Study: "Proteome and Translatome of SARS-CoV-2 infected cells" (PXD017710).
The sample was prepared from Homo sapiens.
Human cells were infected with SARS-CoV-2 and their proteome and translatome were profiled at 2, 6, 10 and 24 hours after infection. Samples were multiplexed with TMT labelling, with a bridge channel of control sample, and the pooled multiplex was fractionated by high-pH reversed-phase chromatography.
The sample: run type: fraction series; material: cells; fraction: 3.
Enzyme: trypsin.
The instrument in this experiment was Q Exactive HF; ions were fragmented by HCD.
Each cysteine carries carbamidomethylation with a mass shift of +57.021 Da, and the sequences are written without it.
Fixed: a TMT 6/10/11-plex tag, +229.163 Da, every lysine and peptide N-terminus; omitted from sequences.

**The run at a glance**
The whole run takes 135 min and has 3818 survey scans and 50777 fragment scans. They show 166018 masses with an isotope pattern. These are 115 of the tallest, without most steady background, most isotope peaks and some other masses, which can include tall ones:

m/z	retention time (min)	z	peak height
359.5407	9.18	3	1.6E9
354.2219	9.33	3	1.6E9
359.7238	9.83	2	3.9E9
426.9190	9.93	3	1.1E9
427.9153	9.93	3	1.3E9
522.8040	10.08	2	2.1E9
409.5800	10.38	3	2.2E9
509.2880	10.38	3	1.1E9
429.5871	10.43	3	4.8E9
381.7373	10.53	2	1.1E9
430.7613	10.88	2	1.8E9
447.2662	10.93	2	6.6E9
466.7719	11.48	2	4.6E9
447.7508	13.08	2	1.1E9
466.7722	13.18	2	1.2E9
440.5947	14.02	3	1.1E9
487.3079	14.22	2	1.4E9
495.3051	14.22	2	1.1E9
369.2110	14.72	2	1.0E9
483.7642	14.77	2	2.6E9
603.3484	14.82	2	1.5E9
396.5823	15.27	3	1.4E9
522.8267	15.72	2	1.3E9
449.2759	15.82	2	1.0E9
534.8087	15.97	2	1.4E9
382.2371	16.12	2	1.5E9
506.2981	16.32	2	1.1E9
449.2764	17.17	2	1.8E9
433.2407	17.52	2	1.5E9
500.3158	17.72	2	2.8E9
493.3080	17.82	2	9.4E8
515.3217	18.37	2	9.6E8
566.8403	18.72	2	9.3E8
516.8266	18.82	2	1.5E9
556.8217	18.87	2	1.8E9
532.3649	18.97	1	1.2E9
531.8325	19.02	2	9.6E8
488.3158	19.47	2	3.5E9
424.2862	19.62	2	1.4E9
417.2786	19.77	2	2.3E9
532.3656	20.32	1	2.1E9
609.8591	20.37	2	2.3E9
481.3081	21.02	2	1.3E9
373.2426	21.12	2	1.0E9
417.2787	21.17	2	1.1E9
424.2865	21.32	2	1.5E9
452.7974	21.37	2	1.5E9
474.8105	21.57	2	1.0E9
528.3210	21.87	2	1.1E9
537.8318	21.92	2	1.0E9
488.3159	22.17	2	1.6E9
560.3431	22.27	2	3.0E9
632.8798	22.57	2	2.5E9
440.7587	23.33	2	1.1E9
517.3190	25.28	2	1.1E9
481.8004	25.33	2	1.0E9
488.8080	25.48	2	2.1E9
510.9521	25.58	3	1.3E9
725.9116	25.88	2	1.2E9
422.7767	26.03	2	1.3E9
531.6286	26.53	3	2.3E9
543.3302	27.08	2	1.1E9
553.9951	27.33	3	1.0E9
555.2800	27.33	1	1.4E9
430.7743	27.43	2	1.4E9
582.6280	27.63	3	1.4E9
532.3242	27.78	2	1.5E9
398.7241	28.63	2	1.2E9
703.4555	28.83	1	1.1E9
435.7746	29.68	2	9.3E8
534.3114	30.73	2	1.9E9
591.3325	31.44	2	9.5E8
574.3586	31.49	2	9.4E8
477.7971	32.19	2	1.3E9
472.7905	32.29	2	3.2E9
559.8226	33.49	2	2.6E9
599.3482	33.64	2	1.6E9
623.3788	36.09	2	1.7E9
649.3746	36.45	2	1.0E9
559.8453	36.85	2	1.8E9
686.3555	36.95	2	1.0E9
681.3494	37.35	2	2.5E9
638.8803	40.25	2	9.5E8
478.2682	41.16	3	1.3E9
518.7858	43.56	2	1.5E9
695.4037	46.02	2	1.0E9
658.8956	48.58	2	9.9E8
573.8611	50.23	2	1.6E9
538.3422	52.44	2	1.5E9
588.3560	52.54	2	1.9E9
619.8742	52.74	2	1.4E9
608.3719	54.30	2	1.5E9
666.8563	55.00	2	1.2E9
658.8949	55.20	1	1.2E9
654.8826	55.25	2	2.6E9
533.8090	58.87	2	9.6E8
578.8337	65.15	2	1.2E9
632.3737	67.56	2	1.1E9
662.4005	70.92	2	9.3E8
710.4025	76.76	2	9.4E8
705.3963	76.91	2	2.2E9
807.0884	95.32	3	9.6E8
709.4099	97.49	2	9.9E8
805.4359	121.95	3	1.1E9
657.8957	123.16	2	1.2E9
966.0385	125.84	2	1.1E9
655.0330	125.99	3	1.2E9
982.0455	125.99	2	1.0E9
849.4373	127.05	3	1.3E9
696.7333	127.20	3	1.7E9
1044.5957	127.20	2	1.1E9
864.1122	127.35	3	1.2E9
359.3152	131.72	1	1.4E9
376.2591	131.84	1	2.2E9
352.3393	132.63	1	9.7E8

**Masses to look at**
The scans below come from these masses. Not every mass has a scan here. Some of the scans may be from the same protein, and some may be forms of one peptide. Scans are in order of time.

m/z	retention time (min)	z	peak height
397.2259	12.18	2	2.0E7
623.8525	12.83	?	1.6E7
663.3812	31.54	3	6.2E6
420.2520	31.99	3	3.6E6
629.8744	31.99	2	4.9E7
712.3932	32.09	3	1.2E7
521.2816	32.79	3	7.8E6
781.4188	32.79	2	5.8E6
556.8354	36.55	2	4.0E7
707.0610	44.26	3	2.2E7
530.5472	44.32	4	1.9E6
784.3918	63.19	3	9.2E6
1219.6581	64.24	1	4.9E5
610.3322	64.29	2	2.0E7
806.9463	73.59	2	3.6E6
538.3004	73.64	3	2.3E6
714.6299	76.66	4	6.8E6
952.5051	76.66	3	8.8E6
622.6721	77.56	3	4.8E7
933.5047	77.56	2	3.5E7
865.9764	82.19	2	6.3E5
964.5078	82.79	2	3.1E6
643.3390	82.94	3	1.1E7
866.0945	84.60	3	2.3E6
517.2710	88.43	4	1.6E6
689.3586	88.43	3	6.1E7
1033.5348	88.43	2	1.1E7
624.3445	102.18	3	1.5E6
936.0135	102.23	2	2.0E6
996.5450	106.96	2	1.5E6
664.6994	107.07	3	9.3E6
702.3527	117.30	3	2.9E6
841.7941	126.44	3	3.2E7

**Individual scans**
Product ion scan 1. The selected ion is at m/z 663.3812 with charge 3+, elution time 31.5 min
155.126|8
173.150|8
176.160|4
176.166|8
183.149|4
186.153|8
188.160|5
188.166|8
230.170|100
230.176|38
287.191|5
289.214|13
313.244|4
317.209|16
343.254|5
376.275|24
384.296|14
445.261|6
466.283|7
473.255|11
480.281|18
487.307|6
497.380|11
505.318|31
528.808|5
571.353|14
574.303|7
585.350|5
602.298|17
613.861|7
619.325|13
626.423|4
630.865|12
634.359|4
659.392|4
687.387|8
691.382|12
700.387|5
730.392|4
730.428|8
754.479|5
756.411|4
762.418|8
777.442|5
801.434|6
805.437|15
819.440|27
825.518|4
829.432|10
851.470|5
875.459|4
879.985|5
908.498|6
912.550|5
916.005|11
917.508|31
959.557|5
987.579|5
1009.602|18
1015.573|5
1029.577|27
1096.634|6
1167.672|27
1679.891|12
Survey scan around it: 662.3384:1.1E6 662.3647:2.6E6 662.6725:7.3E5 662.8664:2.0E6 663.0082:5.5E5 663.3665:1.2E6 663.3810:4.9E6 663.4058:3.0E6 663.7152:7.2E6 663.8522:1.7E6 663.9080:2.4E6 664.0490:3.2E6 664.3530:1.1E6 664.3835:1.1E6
Assigned peaks: 376.275 (y1), 505.318 (y2), 634.359 (y3), 691.382 (y4), 762.418 (y5), 819.440 (y6), 1029.577 (y8), 851.470 (y12²⁺), 287.191 (b1), 473.255 (b3), 602.298 (b4), 959.557 (b5), 480.281 (b5²⁺), 528.808 (b6²⁺), 585.350 (b7²⁺), 613.861 (b8²⁺), 487.307 (y2-H2O), 801.434 (y6-H2O), 445.261 (a3), 574.303 (a4), 230.170 (intact tag)
ID: GGEEKPIGAGEEK
Probability: 0.99
Other contenders: -

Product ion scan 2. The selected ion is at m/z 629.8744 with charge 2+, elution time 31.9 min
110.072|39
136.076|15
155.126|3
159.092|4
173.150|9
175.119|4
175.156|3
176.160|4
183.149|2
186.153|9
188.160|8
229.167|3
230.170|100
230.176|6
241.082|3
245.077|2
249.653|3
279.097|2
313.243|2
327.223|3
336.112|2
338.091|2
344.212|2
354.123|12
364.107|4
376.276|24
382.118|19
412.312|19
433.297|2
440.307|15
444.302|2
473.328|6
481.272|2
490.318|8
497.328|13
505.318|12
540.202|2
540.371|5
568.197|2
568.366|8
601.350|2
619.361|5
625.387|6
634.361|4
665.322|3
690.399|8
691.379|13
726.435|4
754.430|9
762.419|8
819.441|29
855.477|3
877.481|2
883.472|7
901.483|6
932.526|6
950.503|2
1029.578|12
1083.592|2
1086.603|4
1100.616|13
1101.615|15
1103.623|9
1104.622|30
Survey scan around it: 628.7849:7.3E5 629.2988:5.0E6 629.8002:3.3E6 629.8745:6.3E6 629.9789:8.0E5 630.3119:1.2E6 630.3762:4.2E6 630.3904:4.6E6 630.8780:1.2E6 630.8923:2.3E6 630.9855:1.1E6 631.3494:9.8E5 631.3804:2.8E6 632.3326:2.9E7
Compared with scan 1, the neutral mass is about 729.39 Da lighter. Recurring here: scan 1's y1, y2, y3, y4, y5 and y6.
Assigned peaks: 376.276 (y1), 505.318 (y2), 634.361 (y3), 691.379 (y4), 762.419 (y5), 819.441 (y6), 932.526 (y7), 327.223 (b1), 440.307 (b2), 497.328 (b3), 568.366 (b4), 625.387 (b5), 754.430 (b6), 883.472 (b7), 412.312 (a2), 540.371 (a4), 726.435 (a6), 855.477 (a7), 230.170 (intact tag)
ID: PIGAGEEK
Probability: 0.99
Other contenders: -

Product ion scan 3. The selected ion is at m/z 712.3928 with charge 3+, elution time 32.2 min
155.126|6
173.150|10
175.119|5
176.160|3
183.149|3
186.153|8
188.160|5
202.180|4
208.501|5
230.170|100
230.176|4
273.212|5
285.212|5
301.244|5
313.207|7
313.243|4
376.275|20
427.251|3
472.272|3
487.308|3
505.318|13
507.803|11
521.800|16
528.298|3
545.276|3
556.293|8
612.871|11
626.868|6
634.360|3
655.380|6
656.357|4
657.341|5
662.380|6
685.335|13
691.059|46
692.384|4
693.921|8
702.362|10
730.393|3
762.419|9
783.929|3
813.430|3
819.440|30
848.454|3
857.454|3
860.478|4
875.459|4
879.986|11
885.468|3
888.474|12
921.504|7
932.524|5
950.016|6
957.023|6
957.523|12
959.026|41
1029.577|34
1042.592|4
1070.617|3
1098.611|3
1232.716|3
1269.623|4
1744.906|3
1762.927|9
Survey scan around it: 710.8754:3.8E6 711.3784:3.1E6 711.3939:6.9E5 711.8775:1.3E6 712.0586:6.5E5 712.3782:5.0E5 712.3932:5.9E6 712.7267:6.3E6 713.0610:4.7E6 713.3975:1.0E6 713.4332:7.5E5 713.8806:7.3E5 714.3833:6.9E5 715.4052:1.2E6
Compared with scan 1, this peptide measures about 147.03 Da heavier. The peaks in common include scan 1's y1, y2, y3, y5, y6 and y8.
Assigned peaks: 376.275 (y1), 505.318 (y2), 634.360 (y3), 762.419 (y5), 819.440 (y6), 932.524 (y7), 1029.577 (y8), 693.921 (y9²⁺), 879.986 (y13²⁺), 487.308 (y2-H2O), 427.251 (b3-CH4SO), 556.293 (b4-CH4SO), 685.335 (b5-CH4SO), 1042.592 (b6-CH4SO), 691.059 (precursor-CH4SO³⁺), 230.170 (intact tag)
ID: M(+15.99)GGEEKPIGAGEEK
Probability: 0.99
Other contenders: -

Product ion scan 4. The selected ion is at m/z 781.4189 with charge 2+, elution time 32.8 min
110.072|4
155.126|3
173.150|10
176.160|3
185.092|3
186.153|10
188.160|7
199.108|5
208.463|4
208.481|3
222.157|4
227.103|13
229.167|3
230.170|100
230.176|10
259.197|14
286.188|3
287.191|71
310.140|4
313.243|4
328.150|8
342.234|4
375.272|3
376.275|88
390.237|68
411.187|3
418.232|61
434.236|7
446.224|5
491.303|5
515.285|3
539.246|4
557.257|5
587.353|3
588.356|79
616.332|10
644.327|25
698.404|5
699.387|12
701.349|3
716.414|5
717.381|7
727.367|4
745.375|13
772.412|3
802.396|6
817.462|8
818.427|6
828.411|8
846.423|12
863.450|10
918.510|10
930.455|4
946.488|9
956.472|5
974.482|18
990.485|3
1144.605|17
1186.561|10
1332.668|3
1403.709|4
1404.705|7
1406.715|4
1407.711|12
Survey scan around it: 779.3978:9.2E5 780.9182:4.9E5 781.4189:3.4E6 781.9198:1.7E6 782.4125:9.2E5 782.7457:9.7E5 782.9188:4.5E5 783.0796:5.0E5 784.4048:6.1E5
Assigned peaks: 376.275 (y1), 491.303 (y2), 588.356 (y3), 716.414 (y4), 817.462 (y5), 918.510 (y6), 1144.605 (y8), 287.191 (b1), 418.232 (b2), 515.285 (b3), 644.327 (b4), 745.375 (b5), 846.423 (b6), 974.482 (b7), 1186.561 (b9), 698.404 (y4-H2O), 699.387 (y4-NH3), 727.367 (b5-H2O), 828.411 (b6-H2O), 956.472 (b7-H2O), 259.197 (a1), 390.237 (a2), 616.332 (a4), 717.381 (a5), 818.427 (a6), 946.488 (a7), 772.412 (precursor-H2O²⁺), 199.108 (int PE-CO), 227.103 (int PE), 310.140 (int PET-H2O), 328.150 (int PET), 557.257 (int PETTQ), 230.170 (intact tag)
ID: GMPETTQPDK
Probability: 0.99
Other contenders: -

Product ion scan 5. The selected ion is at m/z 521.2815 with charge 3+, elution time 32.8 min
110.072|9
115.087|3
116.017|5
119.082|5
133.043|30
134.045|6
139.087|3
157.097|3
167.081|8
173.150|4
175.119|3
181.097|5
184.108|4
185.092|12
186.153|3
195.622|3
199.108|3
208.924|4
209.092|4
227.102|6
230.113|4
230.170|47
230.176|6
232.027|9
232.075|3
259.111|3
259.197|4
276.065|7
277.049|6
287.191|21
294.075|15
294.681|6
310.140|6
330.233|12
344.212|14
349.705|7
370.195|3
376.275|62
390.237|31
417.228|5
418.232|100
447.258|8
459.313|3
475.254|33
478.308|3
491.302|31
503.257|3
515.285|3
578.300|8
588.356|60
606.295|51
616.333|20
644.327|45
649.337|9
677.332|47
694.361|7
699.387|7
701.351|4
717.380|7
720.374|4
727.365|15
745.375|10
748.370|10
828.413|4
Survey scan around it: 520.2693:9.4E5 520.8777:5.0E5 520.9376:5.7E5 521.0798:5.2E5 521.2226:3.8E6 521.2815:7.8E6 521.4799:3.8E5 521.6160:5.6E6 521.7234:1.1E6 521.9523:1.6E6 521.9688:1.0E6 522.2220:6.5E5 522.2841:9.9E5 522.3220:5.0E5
The same neutral mass as scan 4, in a different charge state and at about the same time. The peaks in common include that scan's b1, b2, b3, b4, b5, y1, y2 and y3.
Assigned peaks: 376.275 (y1), 491.302 (y2), 588.356 (y3), 294.681 (y3²⁺), 287.191 (b1), 418.232 (b2), 515.285 (b3), 644.327 (b4), 745.375 (b5), 699.387 (y4-NH3), 349.705 (y4-H2O²⁺), 727.365 (b5-H2O), 828.413 (b6-H2O), 259.197 (a1), 390.237 (a2), 616.333 (a4), 717.380 (a5), 199.108 (int PE-CO), 209.092 (int PE-H2O), 227.102 (int PE), 230.113 (int TQ), 230.170 (intact tag)
ID: GMPETTQPDK
Probability: 0.99
Other contenders: -

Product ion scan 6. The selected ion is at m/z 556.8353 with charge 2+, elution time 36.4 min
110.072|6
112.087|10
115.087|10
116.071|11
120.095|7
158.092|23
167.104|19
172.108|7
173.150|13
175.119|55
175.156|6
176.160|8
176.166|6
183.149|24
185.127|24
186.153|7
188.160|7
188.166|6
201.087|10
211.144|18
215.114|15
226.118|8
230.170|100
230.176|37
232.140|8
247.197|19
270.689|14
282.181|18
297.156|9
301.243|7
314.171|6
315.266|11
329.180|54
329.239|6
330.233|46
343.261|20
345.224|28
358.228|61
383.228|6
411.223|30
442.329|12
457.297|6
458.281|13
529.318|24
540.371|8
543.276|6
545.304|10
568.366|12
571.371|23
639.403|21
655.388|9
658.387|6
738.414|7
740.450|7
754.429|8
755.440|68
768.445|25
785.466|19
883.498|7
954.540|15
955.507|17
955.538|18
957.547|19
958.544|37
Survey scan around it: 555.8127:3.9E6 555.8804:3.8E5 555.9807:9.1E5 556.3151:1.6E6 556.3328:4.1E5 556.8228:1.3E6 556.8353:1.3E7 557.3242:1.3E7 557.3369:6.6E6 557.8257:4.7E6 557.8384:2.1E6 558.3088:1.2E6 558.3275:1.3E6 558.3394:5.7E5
Assigned peaks: 175.119 (y1), 232.140 (y2), 345.224 (y3), 545.304 (y5), 658.387 (y6), 755.440 (y7), 358.228 (b1), 568.366 (b3), 639.403 (b4), 768.445 (b5), 158.092 (y1-NH3), 215.114 (y2-NH3), 738.414 (y7-NH3), 330.233 (a1), 540.371 (a3), 740.450 (a5), 282.181 (int PIA), 314.171 (int IAE), 411.223 (int PIAE), 112.087 (imm. R-NH3), 230.170 (intact tag)
ID: QPIAEIGR
Probability: 0.99
Other contenders: -

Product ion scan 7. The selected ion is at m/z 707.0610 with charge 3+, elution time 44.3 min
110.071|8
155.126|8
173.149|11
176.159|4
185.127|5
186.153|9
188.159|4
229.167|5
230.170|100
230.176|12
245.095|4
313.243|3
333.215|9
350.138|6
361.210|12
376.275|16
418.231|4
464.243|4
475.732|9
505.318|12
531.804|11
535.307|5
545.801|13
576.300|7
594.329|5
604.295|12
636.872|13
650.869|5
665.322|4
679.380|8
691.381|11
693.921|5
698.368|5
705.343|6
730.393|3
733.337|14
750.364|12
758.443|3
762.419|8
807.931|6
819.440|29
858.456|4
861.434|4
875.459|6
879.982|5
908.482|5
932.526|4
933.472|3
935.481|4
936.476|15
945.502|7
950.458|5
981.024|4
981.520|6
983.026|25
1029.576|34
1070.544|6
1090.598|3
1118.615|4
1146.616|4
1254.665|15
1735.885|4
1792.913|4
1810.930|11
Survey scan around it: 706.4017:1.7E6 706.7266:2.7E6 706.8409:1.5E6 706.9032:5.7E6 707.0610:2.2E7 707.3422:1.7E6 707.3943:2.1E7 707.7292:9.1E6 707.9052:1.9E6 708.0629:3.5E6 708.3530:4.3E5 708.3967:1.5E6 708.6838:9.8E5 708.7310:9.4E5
Against scan 3, this peptide measures about 16.00 Da lighter. Shared peaks include that scan's y1, y2, y5, y6, y7, y8, y9²⁺ and y13²⁺.
Assigned peaks: 376.275 (y1), 505.318 (y2), 691.381 (y4), 762.419 (y5), 819.440 (y6), 932.526 (y7), 1029.576 (y8), 693.921 (y9²⁺), 758.443 (y10²⁺), 879.982 (y13²⁺), 361.210 (b1), 418.231 (b2), 604.295 (b4), 733.337 (b5), 1090.598 (b6), 545.801 (b6²⁺), 594.329 (b7²⁺), 650.869 (b8²⁺), 679.380 (b9²⁺), 807.931 (b12²⁺), 333.215 (a1), 576.300 (a4), 705.343 (a5), 230.170 (intact tag)
ID: MGGEEKPIGAGEEK
Probability: 0.99
Other contenders: -

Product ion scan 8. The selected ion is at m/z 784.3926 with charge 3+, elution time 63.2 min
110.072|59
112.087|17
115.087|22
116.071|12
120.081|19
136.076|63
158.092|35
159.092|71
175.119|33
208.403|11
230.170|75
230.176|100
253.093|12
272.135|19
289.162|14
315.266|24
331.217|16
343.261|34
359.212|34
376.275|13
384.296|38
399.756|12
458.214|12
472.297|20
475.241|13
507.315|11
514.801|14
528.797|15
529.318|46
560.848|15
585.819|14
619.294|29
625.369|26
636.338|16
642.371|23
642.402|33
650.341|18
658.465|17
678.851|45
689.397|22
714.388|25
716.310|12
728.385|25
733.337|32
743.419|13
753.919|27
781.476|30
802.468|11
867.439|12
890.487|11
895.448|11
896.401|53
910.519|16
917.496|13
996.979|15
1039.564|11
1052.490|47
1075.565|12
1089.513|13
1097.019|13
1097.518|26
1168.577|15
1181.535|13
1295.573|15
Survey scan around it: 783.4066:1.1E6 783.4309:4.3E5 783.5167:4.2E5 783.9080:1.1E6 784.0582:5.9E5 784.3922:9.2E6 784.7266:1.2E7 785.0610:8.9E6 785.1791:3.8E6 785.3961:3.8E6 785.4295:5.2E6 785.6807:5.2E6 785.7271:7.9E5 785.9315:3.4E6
Assigned peaks: 175.119 (y1), 289.162 (y3), 475.241 (y4), 619.294 (y6), 733.337 (y7), 896.401 (y8), 1052.490 (y10), 1181.535 (y11), 1295.573 (y12), 996.979 (y18²⁺), 359.212 (b1), 472.297 (b2), 529.318 (b3), 642.402 (b4), 399.756 (b5²⁺), 528.797 (b7²⁺), 585.819 (b8²⁺), 650.341 (b9²⁺), 678.851 (b10²⁺), 728.385 (b11²⁺), 895.448 (b14²⁺), 158.092 (y1-NH3), 272.135 (y3-NH3), 458.214 (y4-NH3), 716.310 (y7-NH3), 781.476 (b5-NH3), 910.519 (b6-NH3), 1039.564 (b7-NH3), 331.217 (a1), 112.087 (imm. R-NH3), 136.076 (imm. Y), 159.092 (imm. W), 230.170 (intact tag)
ID: ELGLREENEGVYNGSWGGR
Probability: 0.99
Other contenders: -

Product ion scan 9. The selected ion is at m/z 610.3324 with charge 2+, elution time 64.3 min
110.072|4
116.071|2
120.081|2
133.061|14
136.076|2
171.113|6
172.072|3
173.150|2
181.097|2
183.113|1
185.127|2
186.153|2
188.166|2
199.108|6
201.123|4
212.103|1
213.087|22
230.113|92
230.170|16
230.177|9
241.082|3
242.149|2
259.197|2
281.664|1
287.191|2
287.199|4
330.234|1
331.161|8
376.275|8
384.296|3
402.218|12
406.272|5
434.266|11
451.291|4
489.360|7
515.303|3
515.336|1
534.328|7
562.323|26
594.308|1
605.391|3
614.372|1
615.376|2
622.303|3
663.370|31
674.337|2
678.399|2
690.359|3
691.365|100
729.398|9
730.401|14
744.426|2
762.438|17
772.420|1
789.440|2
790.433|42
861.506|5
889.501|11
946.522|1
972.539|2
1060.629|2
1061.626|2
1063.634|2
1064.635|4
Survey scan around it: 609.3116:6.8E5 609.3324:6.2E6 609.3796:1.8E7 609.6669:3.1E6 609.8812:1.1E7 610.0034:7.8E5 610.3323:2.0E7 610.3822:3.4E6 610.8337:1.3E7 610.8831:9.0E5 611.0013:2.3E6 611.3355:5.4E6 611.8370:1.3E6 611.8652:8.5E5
Assigned peaks: 133.061 (y1), 230.113 (y2), 331.161 (y3), 287.191 (b1), 434.266 (b2), 562.323 (b3), 691.365 (b4), 790.433 (b5), 889.501 (b6), 212.103 (y2-H2O), 213.087 (y2-NH3), 674.337 (b4-NH3), 772.420 (b5-H2O), 972.539 (b7-H2O), 259.197 (a1), 406.272 (a2), 534.328 (a3), 663.370 (a4), 762.438 (a5), 861.506 (a6), 171.113 (int TP-CO), 181.097 (int TP-H2O), 183.113 (int VT-H2O), 199.108 (int TP), 201.123 (int VT), 120.081 (imm. F), 230.170 (intact tag)
ID: GFQEVVTPN
Probability: 0.99
Other contenders: -

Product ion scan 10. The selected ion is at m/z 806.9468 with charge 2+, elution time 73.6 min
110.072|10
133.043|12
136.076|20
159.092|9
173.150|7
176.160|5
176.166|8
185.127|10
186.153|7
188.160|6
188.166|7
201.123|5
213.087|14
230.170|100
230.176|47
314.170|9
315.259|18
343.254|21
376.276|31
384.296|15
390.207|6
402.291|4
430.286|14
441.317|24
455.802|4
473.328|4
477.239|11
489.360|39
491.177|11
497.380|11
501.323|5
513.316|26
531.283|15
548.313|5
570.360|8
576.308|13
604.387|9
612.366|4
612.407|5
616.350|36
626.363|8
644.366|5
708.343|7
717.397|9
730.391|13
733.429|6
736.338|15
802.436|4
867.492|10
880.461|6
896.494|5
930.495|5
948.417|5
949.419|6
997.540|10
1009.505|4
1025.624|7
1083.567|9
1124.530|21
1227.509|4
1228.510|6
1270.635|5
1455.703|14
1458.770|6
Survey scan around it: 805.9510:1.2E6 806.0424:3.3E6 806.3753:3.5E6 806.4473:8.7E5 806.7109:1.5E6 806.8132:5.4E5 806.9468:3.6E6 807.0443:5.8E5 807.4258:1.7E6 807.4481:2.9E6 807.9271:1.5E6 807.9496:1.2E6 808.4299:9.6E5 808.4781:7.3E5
Assigned peaks: 376.276 (y1), 489.360 (y2), 604.387 (y3), 733.429 (y4), 896.494 (y5), 997.540 (y6), 1270.635 (y9), 343.254 (b1), 430.286 (b2), 501.323 (b3), 616.350 (b4), 717.397 (b5), 880.461 (b6), 1009.505 (b7), 1124.530 (b8), 315.259 (a1), 402.291 (a2), 473.328 (a3), 136.076 (imm. Y), 230.170 (intact tag)
ID: LSADTYEDLK
Probability: 0.99
Other contenders: -

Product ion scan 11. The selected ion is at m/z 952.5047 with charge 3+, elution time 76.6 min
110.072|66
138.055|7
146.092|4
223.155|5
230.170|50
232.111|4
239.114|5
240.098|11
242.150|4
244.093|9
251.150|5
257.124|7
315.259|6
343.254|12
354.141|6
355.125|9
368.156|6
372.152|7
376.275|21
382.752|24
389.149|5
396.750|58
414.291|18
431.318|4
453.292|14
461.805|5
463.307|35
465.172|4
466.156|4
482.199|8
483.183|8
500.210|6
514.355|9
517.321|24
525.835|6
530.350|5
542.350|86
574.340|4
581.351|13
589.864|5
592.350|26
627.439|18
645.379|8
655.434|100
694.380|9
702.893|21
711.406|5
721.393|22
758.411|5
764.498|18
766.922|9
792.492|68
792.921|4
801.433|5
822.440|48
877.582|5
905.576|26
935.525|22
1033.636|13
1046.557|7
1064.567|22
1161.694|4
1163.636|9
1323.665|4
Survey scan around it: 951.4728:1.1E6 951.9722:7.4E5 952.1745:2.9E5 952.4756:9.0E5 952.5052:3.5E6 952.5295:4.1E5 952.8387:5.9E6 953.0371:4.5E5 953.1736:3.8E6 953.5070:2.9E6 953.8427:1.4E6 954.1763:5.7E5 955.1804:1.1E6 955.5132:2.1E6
Assigned peaks: 376.275 (y1), 463.307 (y2), 592.350 (y3), 721.393 (y4), 822.440 (y5), 935.525 (y6), 1064.567 (y7), 1163.636 (y8), 1323.665 (y9), 343.254 (b1), 414.291 (b2), 542.350 (b3), 655.434 (b4), 792.492 (b5), 396.750 (b5²⁺), 905.576 (b6), 453.292 (b6²⁺), 1033.636 (b7), 517.321 (b7²⁺), 1161.694 (b8), 581.351 (b8²⁺), 645.379 (b9²⁺), 702.893 (b10²⁺), 766.922 (b11²⁺), 223.155 (y2-H2O²⁺), 574.340 (y3-H2O), 1046.557 (y7-H2O), 694.380 (b10-NH3²⁺), 758.411 (b11-NH3²⁺), 315.259 (a1), 514.355 (a3), 627.439 (a4), 764.498 (a5), 877.582 (a6), 242.150 (int QI), 244.093 (int QD), 251.150 (int IH), 257.124 (int QQ), 372.152 (int QQD), 389.149 (int CVE), 500.210 (int QQQD), 110.072 (imm. H), 230.170 (intact tag)
ID: LAQIHIQQQDQCVEITEESK
Probability: 0.99
Other contenders: -

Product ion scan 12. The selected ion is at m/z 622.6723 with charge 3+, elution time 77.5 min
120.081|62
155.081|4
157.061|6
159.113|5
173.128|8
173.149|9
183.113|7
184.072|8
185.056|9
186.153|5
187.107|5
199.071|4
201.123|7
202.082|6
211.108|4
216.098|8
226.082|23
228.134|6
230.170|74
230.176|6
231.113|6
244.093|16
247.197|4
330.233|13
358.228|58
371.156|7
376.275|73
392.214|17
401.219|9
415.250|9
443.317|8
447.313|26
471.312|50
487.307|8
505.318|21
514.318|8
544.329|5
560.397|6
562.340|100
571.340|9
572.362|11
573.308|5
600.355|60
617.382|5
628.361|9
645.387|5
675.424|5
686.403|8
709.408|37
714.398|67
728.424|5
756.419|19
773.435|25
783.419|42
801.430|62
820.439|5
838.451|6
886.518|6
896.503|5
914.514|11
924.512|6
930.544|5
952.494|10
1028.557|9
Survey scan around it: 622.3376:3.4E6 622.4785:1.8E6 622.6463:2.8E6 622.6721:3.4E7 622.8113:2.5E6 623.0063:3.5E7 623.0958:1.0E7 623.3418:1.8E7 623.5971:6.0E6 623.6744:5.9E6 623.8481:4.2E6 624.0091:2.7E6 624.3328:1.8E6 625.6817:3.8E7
Assigned peaks: 376.275 (y1), 505.318 (y2), 562.340 (y3), 709.408 (y4), 838.451 (y5), 952.494 (y6), 358.228 (b1), 471.312 (b2), 600.355 (b3), 714.398 (b4), 801.430 (b5), 914.514 (b6), 1028.557 (b7), 487.307 (y2-H2O), 544.329 (y3-H2O), 820.439 (y5-H2O), 783.419 (b5-H2O), 896.503 (b6-H2O), 330.233 (a1), 443.317 (a2), 572.362 (a3), 686.403 (a4), 773.435 (a5), 886.518 (a6), 173.128 (int SL-CO), 183.113 (int SL-H2O), 184.072 (int NS-H2O), 201.123 (int SL), 202.082 (int NS), 216.098 (int EN-CO), 226.082 (int EN-H2O), 228.134 (int LN), 244.093 (int EN), 120.081 (imm. F), 230.170 (intact tag)
ID: QLENSLNEFGEK
Probability: 0.99
Other contenders: -

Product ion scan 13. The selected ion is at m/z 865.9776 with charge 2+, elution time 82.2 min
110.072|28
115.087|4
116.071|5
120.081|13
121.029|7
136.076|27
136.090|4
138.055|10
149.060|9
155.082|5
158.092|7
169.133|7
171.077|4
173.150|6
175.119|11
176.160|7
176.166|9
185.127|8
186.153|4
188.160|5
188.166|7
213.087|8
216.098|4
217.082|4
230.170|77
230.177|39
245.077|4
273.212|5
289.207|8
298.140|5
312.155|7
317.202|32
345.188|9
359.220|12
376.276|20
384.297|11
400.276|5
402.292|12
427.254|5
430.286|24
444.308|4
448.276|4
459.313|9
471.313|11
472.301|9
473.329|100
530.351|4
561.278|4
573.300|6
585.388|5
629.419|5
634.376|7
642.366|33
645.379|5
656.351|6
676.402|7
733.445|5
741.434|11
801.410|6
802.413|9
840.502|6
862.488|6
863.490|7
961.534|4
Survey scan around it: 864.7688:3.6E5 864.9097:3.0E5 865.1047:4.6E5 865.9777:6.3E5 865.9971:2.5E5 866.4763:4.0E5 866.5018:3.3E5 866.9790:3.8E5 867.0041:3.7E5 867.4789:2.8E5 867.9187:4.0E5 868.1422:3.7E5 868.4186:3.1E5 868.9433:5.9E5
Assigned peaks: 376.276 (y1), 473.329 (y2), 645.379 (y4), 317.202 (b1), 430.286 (b2), 642.366 (b4), 741.434 (b5), 840.502 (b6), 289.207 (a1), 402.292 (a2), 312.155 (int PDV), 230.170 (intact tag)
ID: SLPDVVMN(+0.98)GDPK
Probability: 0.85
Other contenders: other (prob. 0.15)

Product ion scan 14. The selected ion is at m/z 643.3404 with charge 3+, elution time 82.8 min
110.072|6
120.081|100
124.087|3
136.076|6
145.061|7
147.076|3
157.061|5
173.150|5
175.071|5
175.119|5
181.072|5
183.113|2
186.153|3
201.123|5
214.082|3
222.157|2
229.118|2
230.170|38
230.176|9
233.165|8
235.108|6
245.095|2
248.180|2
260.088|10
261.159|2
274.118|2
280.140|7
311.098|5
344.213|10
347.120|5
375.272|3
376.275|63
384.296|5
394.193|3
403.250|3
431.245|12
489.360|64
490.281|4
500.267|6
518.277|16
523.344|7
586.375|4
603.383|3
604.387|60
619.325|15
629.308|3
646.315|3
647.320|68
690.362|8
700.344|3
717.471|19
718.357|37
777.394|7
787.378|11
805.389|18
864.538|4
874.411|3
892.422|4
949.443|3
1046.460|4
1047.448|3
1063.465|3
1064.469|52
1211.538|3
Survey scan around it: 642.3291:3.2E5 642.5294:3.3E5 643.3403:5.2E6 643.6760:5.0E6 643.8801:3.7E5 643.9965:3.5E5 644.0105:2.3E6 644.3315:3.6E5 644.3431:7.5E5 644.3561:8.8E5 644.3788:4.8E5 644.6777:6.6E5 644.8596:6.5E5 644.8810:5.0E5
Assigned peaks: 376.275 (y1), 489.360 (y2), 604.387 (y3), 717.471 (y4), 864.538 (y5), 344.213 (b1), 431.245 (b2), 518.277 (b3), 647.320 (b4), 718.357 (b5), 805.389 (b6), 892.422 (b7), 949.443 (b8), 1064.469 (b9), 1211.538 (b10), 586.375 (y3-H2O), 500.267 (b3-H2O), 629.308 (b4-H2O), 700.344 (b5-H2O), 787.378 (b6-H2O), 874.411 (b7-H2O), 1046.460 (b9-H2O), 1047.448 (b9-NH3), 403.250 (a2), 619.325 (a4), 690.362 (a5), 777.394 (a6), 145.061 (int SG), 147.076 (int SS-CO), 157.061 (int SS-H2O), 175.071 (int SS), 201.123 (int LD-CO), 229.118 (int LD), 233.165 (int FL-CO), 260.088 (int SGD), 261.159 (int FL), 347.120 (int SSGD), 120.081 (imm. F), 230.170 (intact tag)
ID: NSSEASSGDFLDLK
Probability: 0.99
Other contenders: -

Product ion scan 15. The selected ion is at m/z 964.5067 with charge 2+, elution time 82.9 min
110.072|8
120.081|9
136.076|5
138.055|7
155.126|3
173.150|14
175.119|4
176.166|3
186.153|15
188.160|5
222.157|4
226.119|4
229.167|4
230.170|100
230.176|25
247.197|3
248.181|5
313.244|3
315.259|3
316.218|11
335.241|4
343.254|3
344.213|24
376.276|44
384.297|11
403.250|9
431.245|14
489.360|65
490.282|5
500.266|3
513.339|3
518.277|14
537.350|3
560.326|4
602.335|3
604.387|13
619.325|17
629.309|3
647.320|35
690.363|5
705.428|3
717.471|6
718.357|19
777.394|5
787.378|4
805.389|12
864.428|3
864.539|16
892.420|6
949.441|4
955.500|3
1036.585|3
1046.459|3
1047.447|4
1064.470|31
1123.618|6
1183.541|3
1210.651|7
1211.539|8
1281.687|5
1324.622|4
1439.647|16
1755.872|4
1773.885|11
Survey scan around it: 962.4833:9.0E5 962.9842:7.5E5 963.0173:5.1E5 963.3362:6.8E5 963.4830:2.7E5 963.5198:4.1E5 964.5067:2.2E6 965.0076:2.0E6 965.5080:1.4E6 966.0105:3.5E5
The same neutral mass as scan 14, at another charge and at about the same time. Recurring here: scan 14's b8, b9, b10, y1, y2, y3, y4 and y5.
Assigned peaks: 376.276 (y1), 489.360 (y2), 604.387 (y3), 717.471 (y4), 864.539 (y5), 1036.585 (y7), 1123.618 (y8), 1210.651 (y9), 1281.687 (y10), 344.213 (b1), 431.245 (b2), 518.277 (b3), 647.320 (b4), 718.357 (b5), 805.389 (b6), 892.420 (b7), 949.441 (b8), 1064.470 (b9), 1211.539 (b10), 1324.622 (b11), 1439.647 (b12), 500.266 (b3-H2O), 629.309 (b4-H2O), 787.378 (b6-H2O), 1046.459 (b9-H2O), 1047.447 (b9-NH3), 316.218 (a1), 403.250 (a2), 490.282 (a3), 619.325 (a4), 690.363 (a5), 777.394 (a6), 864.428 (a7), 1183.541 (a10), 955.500 (precursor-H2O²⁺), 120.081 (imm. F), 230.170 (intact tag)
ID: NSSEASSGDFLDLK
Probability: 0.99
Other contenders: -

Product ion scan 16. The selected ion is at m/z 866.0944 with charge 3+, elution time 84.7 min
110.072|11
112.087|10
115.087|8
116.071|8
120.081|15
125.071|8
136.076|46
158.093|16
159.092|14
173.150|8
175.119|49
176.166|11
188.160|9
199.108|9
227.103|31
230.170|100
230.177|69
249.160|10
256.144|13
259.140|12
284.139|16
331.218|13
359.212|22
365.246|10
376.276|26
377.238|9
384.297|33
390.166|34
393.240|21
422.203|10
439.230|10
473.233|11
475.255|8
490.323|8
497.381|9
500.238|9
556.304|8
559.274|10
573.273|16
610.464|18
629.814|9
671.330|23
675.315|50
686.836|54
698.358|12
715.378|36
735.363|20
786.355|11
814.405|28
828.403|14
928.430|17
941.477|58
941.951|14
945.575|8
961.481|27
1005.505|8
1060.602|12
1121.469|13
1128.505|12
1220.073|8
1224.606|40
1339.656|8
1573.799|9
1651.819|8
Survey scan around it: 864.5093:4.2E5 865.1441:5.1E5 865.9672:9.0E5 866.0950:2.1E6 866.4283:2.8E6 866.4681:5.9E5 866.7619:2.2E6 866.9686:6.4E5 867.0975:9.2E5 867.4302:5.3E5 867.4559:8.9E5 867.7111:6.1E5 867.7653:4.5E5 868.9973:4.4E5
Assigned peaks: 175.119 (y1), 439.230 (y3), 715.378 (y5), 941.477 (y7), 1224.606 (y9), 1651.819 (y13), 961.481 (y16²⁺), 359.212 (b1), 675.315 (b5), 473.233 (b8²⁺), 573.273 (b10²⁺), 629.814 (b11²⁺), 686.836 (b12²⁺), 735.363 (b13²⁺), 828.403 (b14²⁺), 158.093 (y1-NH3), 259.140 (y2-NH3), 422.203 (y3-NH3), 698.358 (y5-NH3), 928.430 (b8-NH3), 500.238 (b9-NH3²⁺), 1128.505 (b10-NH3), 331.218 (a1), 199.108 (int PE-CO), 227.103 (int PE), 256.144 (int PW-CO), 284.139 (int PW), 390.166 (int PEY), 112.087 (imm. R-NH3), 136.076 (imm. Y), 159.092 (imm. W), 230.170 (intact tag)
ID: EGSGDGGRAELNPWPEYIYTR
Probability: 0.99
Other contenders: -

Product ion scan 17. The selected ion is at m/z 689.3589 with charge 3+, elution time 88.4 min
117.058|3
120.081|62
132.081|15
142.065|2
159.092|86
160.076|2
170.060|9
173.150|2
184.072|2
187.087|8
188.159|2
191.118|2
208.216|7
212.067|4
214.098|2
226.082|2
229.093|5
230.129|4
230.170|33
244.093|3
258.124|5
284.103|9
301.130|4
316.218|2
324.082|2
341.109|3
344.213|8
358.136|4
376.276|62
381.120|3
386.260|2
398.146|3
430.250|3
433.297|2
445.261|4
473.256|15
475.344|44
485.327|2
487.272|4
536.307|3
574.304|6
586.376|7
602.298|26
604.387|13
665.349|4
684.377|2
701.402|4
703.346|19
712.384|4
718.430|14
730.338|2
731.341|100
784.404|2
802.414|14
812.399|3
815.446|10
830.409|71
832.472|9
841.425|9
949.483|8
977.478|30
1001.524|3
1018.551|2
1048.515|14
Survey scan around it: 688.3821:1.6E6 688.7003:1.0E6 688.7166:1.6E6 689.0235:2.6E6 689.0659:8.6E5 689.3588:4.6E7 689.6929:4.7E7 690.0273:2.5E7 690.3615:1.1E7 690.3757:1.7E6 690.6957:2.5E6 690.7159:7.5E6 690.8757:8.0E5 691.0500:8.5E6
Assigned peaks: 376.276 (y1), 475.344 (y2), 604.387 (y3), 718.430 (y4), 832.472 (y5), 1018.551 (y6), 344.213 (b1), 473.256 (b2), 602.298 (b3), 731.341 (b4), 830.409 (b5), 977.478 (b6), 1048.515 (b7), 586.376 (y3-H2O), 701.402 (y4-NH3), 815.446 (y5-NH3), 1001.524 (y6-NH3), 812.399 (b5-H2O), 316.218 (a1), 445.261 (a2), 574.304 (a3), 703.346 (a4), 802.414 (a5), 949.483 (a6), 226.082 (int NE-H2O), 229.093 (int NN), 230.129 (int AW-CO), 244.093 (int NE), 258.124 (int AW), 301.130 (int WN), 358.136 (int NNE), 120.081 (imm. F), 159.092 (imm. W), 230.170 (intact tag)
ID: NEEEVFAWNNEVK
Probability: 0.99
Other contenders: -

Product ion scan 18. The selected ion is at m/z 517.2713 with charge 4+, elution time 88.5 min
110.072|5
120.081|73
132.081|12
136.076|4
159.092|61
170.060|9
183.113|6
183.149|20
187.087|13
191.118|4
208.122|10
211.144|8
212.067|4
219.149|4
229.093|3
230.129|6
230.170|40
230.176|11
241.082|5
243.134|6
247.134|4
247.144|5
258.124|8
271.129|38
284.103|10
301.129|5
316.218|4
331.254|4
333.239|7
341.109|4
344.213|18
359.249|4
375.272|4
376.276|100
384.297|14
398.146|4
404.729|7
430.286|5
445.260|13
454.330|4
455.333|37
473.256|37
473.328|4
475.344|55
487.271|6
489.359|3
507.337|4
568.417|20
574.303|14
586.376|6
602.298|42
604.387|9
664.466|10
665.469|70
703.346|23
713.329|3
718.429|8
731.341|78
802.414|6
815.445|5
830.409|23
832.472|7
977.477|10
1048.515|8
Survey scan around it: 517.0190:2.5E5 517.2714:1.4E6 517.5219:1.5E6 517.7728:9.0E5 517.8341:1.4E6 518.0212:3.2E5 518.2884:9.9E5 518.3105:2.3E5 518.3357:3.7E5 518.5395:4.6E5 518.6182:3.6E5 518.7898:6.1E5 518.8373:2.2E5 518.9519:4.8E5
The same neutral mass as scan 17, at another charge and at about the same time. Recurring here: that scan's b5, b6, b7, y1, y2, y3, y4 and y5.
Assigned peaks: 376.276 (y1), 475.344 (y2), 604.387 (y3), 718.429 (y4), 832.472 (y5), 344.213 (b1), 473.256 (b2), 602.298 (b3), 731.341 (b4), 830.409 (b5), 977.477 (b6), 1048.515 (b7), 359.249 (y1-NH3), 586.376 (y3-H2O), 815.445 (y5-NH3), 713.329 (b4-H2O), 316.218 (a1), 445.260 (a2), 574.303 (a3), 703.346 (a4), 802.414 (a5), 219.149 (int VF-CO), 229.093 (int NN), 230.129 (int AW-CO), 247.144 (int VF), 258.124 (int AW), 301.129 (int WN), 120.081 (imm. F), 159.092 (imm. W), 230.170 (intact tag)
ID: NEEEVFAWNNEVK
Probability: 0.99
Other contenders: -

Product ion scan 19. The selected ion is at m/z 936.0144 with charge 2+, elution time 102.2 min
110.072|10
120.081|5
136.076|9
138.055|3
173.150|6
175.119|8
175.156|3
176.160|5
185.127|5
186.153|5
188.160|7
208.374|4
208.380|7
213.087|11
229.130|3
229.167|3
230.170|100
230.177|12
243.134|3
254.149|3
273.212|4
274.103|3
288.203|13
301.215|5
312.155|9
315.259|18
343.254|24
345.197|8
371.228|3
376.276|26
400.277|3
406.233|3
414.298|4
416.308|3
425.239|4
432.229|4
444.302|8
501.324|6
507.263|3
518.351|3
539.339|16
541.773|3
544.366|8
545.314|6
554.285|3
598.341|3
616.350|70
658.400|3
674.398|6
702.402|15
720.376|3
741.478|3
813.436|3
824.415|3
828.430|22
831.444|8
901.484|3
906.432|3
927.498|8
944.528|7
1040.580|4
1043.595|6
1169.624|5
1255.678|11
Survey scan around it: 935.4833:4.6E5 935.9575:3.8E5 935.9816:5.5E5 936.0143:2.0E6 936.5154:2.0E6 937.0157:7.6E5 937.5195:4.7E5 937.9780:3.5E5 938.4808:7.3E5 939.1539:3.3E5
Assigned peaks: 376.276 (y1), 539.339 (y2), 702.402 (y3), 831.444 (y4), 944.528 (y5), 1043.595 (y6), 1255.678 (y8), 343.254 (b1), 444.302 (b2), 501.324 (b3), 616.350 (b4), 828.430 (b6), 927.498 (b7), 1040.580 (b8), 1169.624 (b9), 813.436 (y4-H2O), 598.341 (b4-H2O), 315.259 (a1), 416.308 (a2), 213.087 (int DP), 243.134 (int LE), 274.103 (int TGD), 312.155 (int PDV), 425.239 (int PDVL), 554.285 (int PDVLE), 136.076 (imm. Y), 230.170 (intact tag)
ID: LTGDPDVLEYYK
Probability: 0.99
Other contenders: -

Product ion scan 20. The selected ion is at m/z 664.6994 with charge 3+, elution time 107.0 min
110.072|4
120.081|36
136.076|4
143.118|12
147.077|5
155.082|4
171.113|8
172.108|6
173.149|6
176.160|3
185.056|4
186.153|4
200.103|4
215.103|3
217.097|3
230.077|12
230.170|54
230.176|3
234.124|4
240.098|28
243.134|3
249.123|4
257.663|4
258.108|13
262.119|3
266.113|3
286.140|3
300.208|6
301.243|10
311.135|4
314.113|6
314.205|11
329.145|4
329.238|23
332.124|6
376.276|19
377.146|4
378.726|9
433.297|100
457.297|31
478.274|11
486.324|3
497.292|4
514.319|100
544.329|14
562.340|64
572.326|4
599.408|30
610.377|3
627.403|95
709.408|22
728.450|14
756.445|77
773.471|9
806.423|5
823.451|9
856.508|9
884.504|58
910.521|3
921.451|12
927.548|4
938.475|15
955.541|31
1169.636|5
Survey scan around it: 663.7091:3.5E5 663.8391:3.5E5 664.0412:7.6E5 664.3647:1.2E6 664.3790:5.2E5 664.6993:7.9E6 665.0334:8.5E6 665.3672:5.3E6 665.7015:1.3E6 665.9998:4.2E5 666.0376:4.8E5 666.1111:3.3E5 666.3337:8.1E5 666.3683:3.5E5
Assigned peaks: 376.276 (y1), 433.297 (y2), 562.340 (y3), 709.408 (y4), 823.451 (y5), 938.475 (y6), 329.238 (b1), 457.297 (b2), 514.319 (b3), 627.403 (b4), 756.445 (b5), 884.504 (b6), 955.541 (b7), 1169.636 (b9), 544.329 (y3-H2O), 806.423 (y5-NH3), 921.451 (y6-NH3), 497.292 (b3-NH3), 610.377 (b4-NH3), 301.243 (a1), 486.324 (a3), 599.408 (a4), 728.450 (a5), 856.508 (a6), 927.548 (a7), 143.118 (int GL-CO), 171.113 (int GL), 172.108 (int QA-CO), 200.103 (int QA), 215.103 (int VD), 230.077 (int DN), 234.124 (int NF-CO), 240.098 (int EQ-H2O), 243.134 (int LE), 258.108 (int EQ), 262.119 (int NF), 286.140 (int AVD), 311.135 (int EQA-H2O), 329.145 (int EQA), 377.146 (int DNF), 120.081 (imm. F), 230.170 (intact tag)
ID: VQGLEQAVDNFEGK
Probability: 0.99
Other contenders: -

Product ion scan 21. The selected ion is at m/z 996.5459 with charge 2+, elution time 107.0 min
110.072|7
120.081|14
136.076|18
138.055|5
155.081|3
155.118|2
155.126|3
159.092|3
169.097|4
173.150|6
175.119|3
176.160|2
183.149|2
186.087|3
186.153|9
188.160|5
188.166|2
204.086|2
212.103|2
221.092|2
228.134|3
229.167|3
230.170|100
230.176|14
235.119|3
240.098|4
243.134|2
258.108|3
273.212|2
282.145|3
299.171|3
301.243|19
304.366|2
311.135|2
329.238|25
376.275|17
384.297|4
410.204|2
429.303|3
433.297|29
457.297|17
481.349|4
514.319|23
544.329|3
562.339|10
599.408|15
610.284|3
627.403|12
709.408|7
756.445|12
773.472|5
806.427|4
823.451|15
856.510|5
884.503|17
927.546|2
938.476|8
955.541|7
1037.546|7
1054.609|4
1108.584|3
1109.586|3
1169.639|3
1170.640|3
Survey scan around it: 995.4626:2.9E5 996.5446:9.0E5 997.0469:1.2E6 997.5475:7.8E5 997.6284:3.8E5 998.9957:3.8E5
Same neutral mass as scan 20, in a different charge state and at about the same time. Recurring here: that scan's b7, b9, y1, y2, y3, y4, y5 and y6.
Assigned peaks: 376.275 (y1), 433.297 (y2), 562.339 (y3), 709.408 (y4), 823.451 (y5), 938.476 (y6), 1037.546 (y7), 1108.584 (y8), 329.238 (b1), 457.297 (b2), 514.319 (b3), 627.403 (b4), 756.445 (b5), 884.503 (b6), 955.541 (b7), 1054.609 (b8), 1169.639 (b9), 544.329 (y3-H2O), 806.427 (y5-NH3), 301.243 (a1), 429.303 (a2), 599.408 (a4), 856.510 (a6), 927.546 (a7), 186.087 (int QG), 240.098 (int EQ-H2O), 243.134 (int LE), 258.108 (int EQ), 299.171 (int QGL), 120.081 (imm. F), 230.170 (intact tag), 1109.586 (y8 M+1), 1170.640 (b9 M+1)
ID: VQGLEQAVDNFEGK
Probability: 0.99
Other contenders: -

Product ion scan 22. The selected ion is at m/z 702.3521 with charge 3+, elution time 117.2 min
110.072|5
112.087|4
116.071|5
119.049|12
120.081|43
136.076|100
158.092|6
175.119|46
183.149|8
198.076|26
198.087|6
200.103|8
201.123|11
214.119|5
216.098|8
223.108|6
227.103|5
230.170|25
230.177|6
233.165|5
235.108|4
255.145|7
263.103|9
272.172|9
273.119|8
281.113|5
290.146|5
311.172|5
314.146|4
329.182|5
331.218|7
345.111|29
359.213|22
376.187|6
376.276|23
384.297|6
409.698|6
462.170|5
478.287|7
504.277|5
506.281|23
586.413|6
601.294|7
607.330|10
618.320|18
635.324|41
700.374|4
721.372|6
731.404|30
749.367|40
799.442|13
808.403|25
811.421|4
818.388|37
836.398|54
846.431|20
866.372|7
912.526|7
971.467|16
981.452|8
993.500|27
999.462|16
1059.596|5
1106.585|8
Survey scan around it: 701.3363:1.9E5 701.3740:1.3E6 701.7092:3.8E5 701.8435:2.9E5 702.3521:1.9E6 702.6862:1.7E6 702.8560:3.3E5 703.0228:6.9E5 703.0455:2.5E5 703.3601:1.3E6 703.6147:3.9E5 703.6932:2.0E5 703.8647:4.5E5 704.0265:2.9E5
Assigned peaks: 175.119 (y1), 290.146 (y2), 504.277 (y4), 618.320 (y5), 731.404 (y6), 846.431 (y7), 993.500 (y8), 1106.585 (y9), 359.213 (b1), 506.281 (b2), 635.324 (b3), 749.367 (b4), 836.398 (b5), 999.462 (b6), 158.092 (y1-NH3), 273.119 (y2-NH3), 601.294 (y5-NH3), 818.388 (b5-H2O), 981.452 (b6-H2O), 331.218 (a1), 478.287 (a2), 607.330 (a3), 721.372 (a4), 808.403 (a5), 971.467 (a6), 198.087 (int NT-H2O), 216.098 (int NT), 235.108 (int FD-CO), 263.103 (int FD), 311.172 (int INT-H2O), 329.182 (int INT), 376.187 (int IFD), 112.087 (imm. R-NH3), 120.081 (imm. F), 136.076 (imm. Y), 230.170 (intact tag)
ID: EFENSYIFDINTIDR
Probability: 0.99
Other contenders: -

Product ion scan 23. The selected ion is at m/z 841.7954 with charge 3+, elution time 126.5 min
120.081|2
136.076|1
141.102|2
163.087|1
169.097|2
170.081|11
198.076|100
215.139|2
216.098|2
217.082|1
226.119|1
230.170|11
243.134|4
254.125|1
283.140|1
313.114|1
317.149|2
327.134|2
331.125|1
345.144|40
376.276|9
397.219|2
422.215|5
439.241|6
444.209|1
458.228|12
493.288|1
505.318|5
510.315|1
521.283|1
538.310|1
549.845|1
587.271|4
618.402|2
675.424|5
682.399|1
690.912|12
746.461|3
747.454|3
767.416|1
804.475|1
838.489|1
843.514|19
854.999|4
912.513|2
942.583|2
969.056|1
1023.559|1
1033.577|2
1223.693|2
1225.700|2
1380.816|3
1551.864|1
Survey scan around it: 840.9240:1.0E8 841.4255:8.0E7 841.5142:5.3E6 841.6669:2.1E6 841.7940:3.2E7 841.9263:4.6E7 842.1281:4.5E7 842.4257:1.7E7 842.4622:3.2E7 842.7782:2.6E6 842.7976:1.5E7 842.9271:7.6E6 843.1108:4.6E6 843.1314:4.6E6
Assigned peaks: 376.276 (y1), 675.424 (y4), 746.461 (y5), 843.514 (y6), 767.416 (b10²⁺), 136.076 (imm. Y), 230.170 (intact tag)
ID: ELRSYQWEVIM(+15.99)PALEGK
Probability: 0.75
Other contenders: other (prob. 0.25)

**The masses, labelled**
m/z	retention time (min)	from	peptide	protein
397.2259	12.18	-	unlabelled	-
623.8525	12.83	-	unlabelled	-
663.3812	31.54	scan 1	GGEEKPIGAGEEK	TARS1
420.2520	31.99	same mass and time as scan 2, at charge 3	PIGAGEEK	TARS1
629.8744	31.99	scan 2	PIGAGEEK	TARS1
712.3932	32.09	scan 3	M(+15.99)GGEEKPIGAGEEK	TARS1
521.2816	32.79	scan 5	GMPETTQPDK	BAG3
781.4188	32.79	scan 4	GMPETTQPDK	BAG3
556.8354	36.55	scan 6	QPIAEIGR	NFS1
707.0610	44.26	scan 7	MGGEEKPIGAGEEK	TARS1
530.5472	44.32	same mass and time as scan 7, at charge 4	MGGEEKPIGAGEEK	TARS1
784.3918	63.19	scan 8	ELGLREENEGVYNGSWGGR	ALDH7A1
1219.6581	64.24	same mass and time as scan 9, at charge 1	GFQEVVTPN	TARS1
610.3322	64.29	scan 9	GFQEVVTPN	TARS1
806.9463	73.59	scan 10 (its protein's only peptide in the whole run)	LSADTYEDLK	CMIP (rests on one peptide)
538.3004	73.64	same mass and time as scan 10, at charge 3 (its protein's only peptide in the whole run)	LSADTYEDLK	CMIP (rests on one peptide)
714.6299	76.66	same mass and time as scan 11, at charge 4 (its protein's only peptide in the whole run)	LAQIHIQQQDQCVEITEESK	DCTN3 (rests on one peptide)
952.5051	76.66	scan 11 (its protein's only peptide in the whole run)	LAQIHIQQQDQCVEITEESK	DCTN3 (rests on one peptide)
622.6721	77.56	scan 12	QLENSLNEFGEK	TARS1
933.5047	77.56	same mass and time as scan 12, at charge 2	QLENSLNEFGEK	TARS1
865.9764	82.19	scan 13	SLPDVVMN(+0.98)GDPK	NFS1
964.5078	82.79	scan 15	NSSEASSGDFLDLK	JPT1
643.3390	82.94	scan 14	NSSEASSGDFLDLK	JPT1
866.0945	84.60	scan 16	EGSGDGGRAELNPWPEYIYTR	TARS1
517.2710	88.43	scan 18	NEEEVFAWNNEVK	ALDH7A1
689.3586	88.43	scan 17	NEEEVFAWNNEVK	ALDH7A1
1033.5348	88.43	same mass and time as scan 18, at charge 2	NEEEVFAWNNEVK	ALDH7A1
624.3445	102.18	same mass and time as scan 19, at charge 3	LTGDPDVLEYYK	GAB1
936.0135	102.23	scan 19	LTGDPDVLEYYK	GAB1
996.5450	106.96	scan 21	VQGLEQAVDNFEGK	BAG3
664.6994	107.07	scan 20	VQGLEQAVDNFEGK	BAG3
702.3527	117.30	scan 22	EFENSYIFDINTIDR	GAB1
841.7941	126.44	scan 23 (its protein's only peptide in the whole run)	ELRSYQWEVIM(+15.99)PALEGK (uncertain)	DHX58, if the peptide is right (rests on one peptide)

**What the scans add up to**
- Scans 1, 2, 3, 7, 9, 12 and 16: 6 peptides of Threonine--tRNA ligase 1, cytoplasmic (TARS1, P26639). These scans cover residues 13-26, 37-57, 368-376 and 518-529 of its 723 residues.
- Scans 4, 5, 20 and 21: 2 peptides of BAG family molecular chaperone regulator 3 (BAG3, O95817). These scans cover residues 140-149 and 432-445 of its 575 residues.
- Scans 6 and 13: 2 peptides of Cysteine desulfurase (NFS1, Q9Y697). These scans cover residues 213-220 and 336-347 of its 457 residues.
- Scans 8, 17 and 18: 2 peptides of Alpha-aminoadipic semialdehyde dehydrogenase (ALDH7A1, P49419). These scans cover residues 44-62 and 440-452 of its 539 residues.
- Scans 19 and 22: 2 peptides of GRB2-associated-binding protein 1 (GAB1, Q13480). These scans cover residues 38-49 and 78-92 of its 694 residues.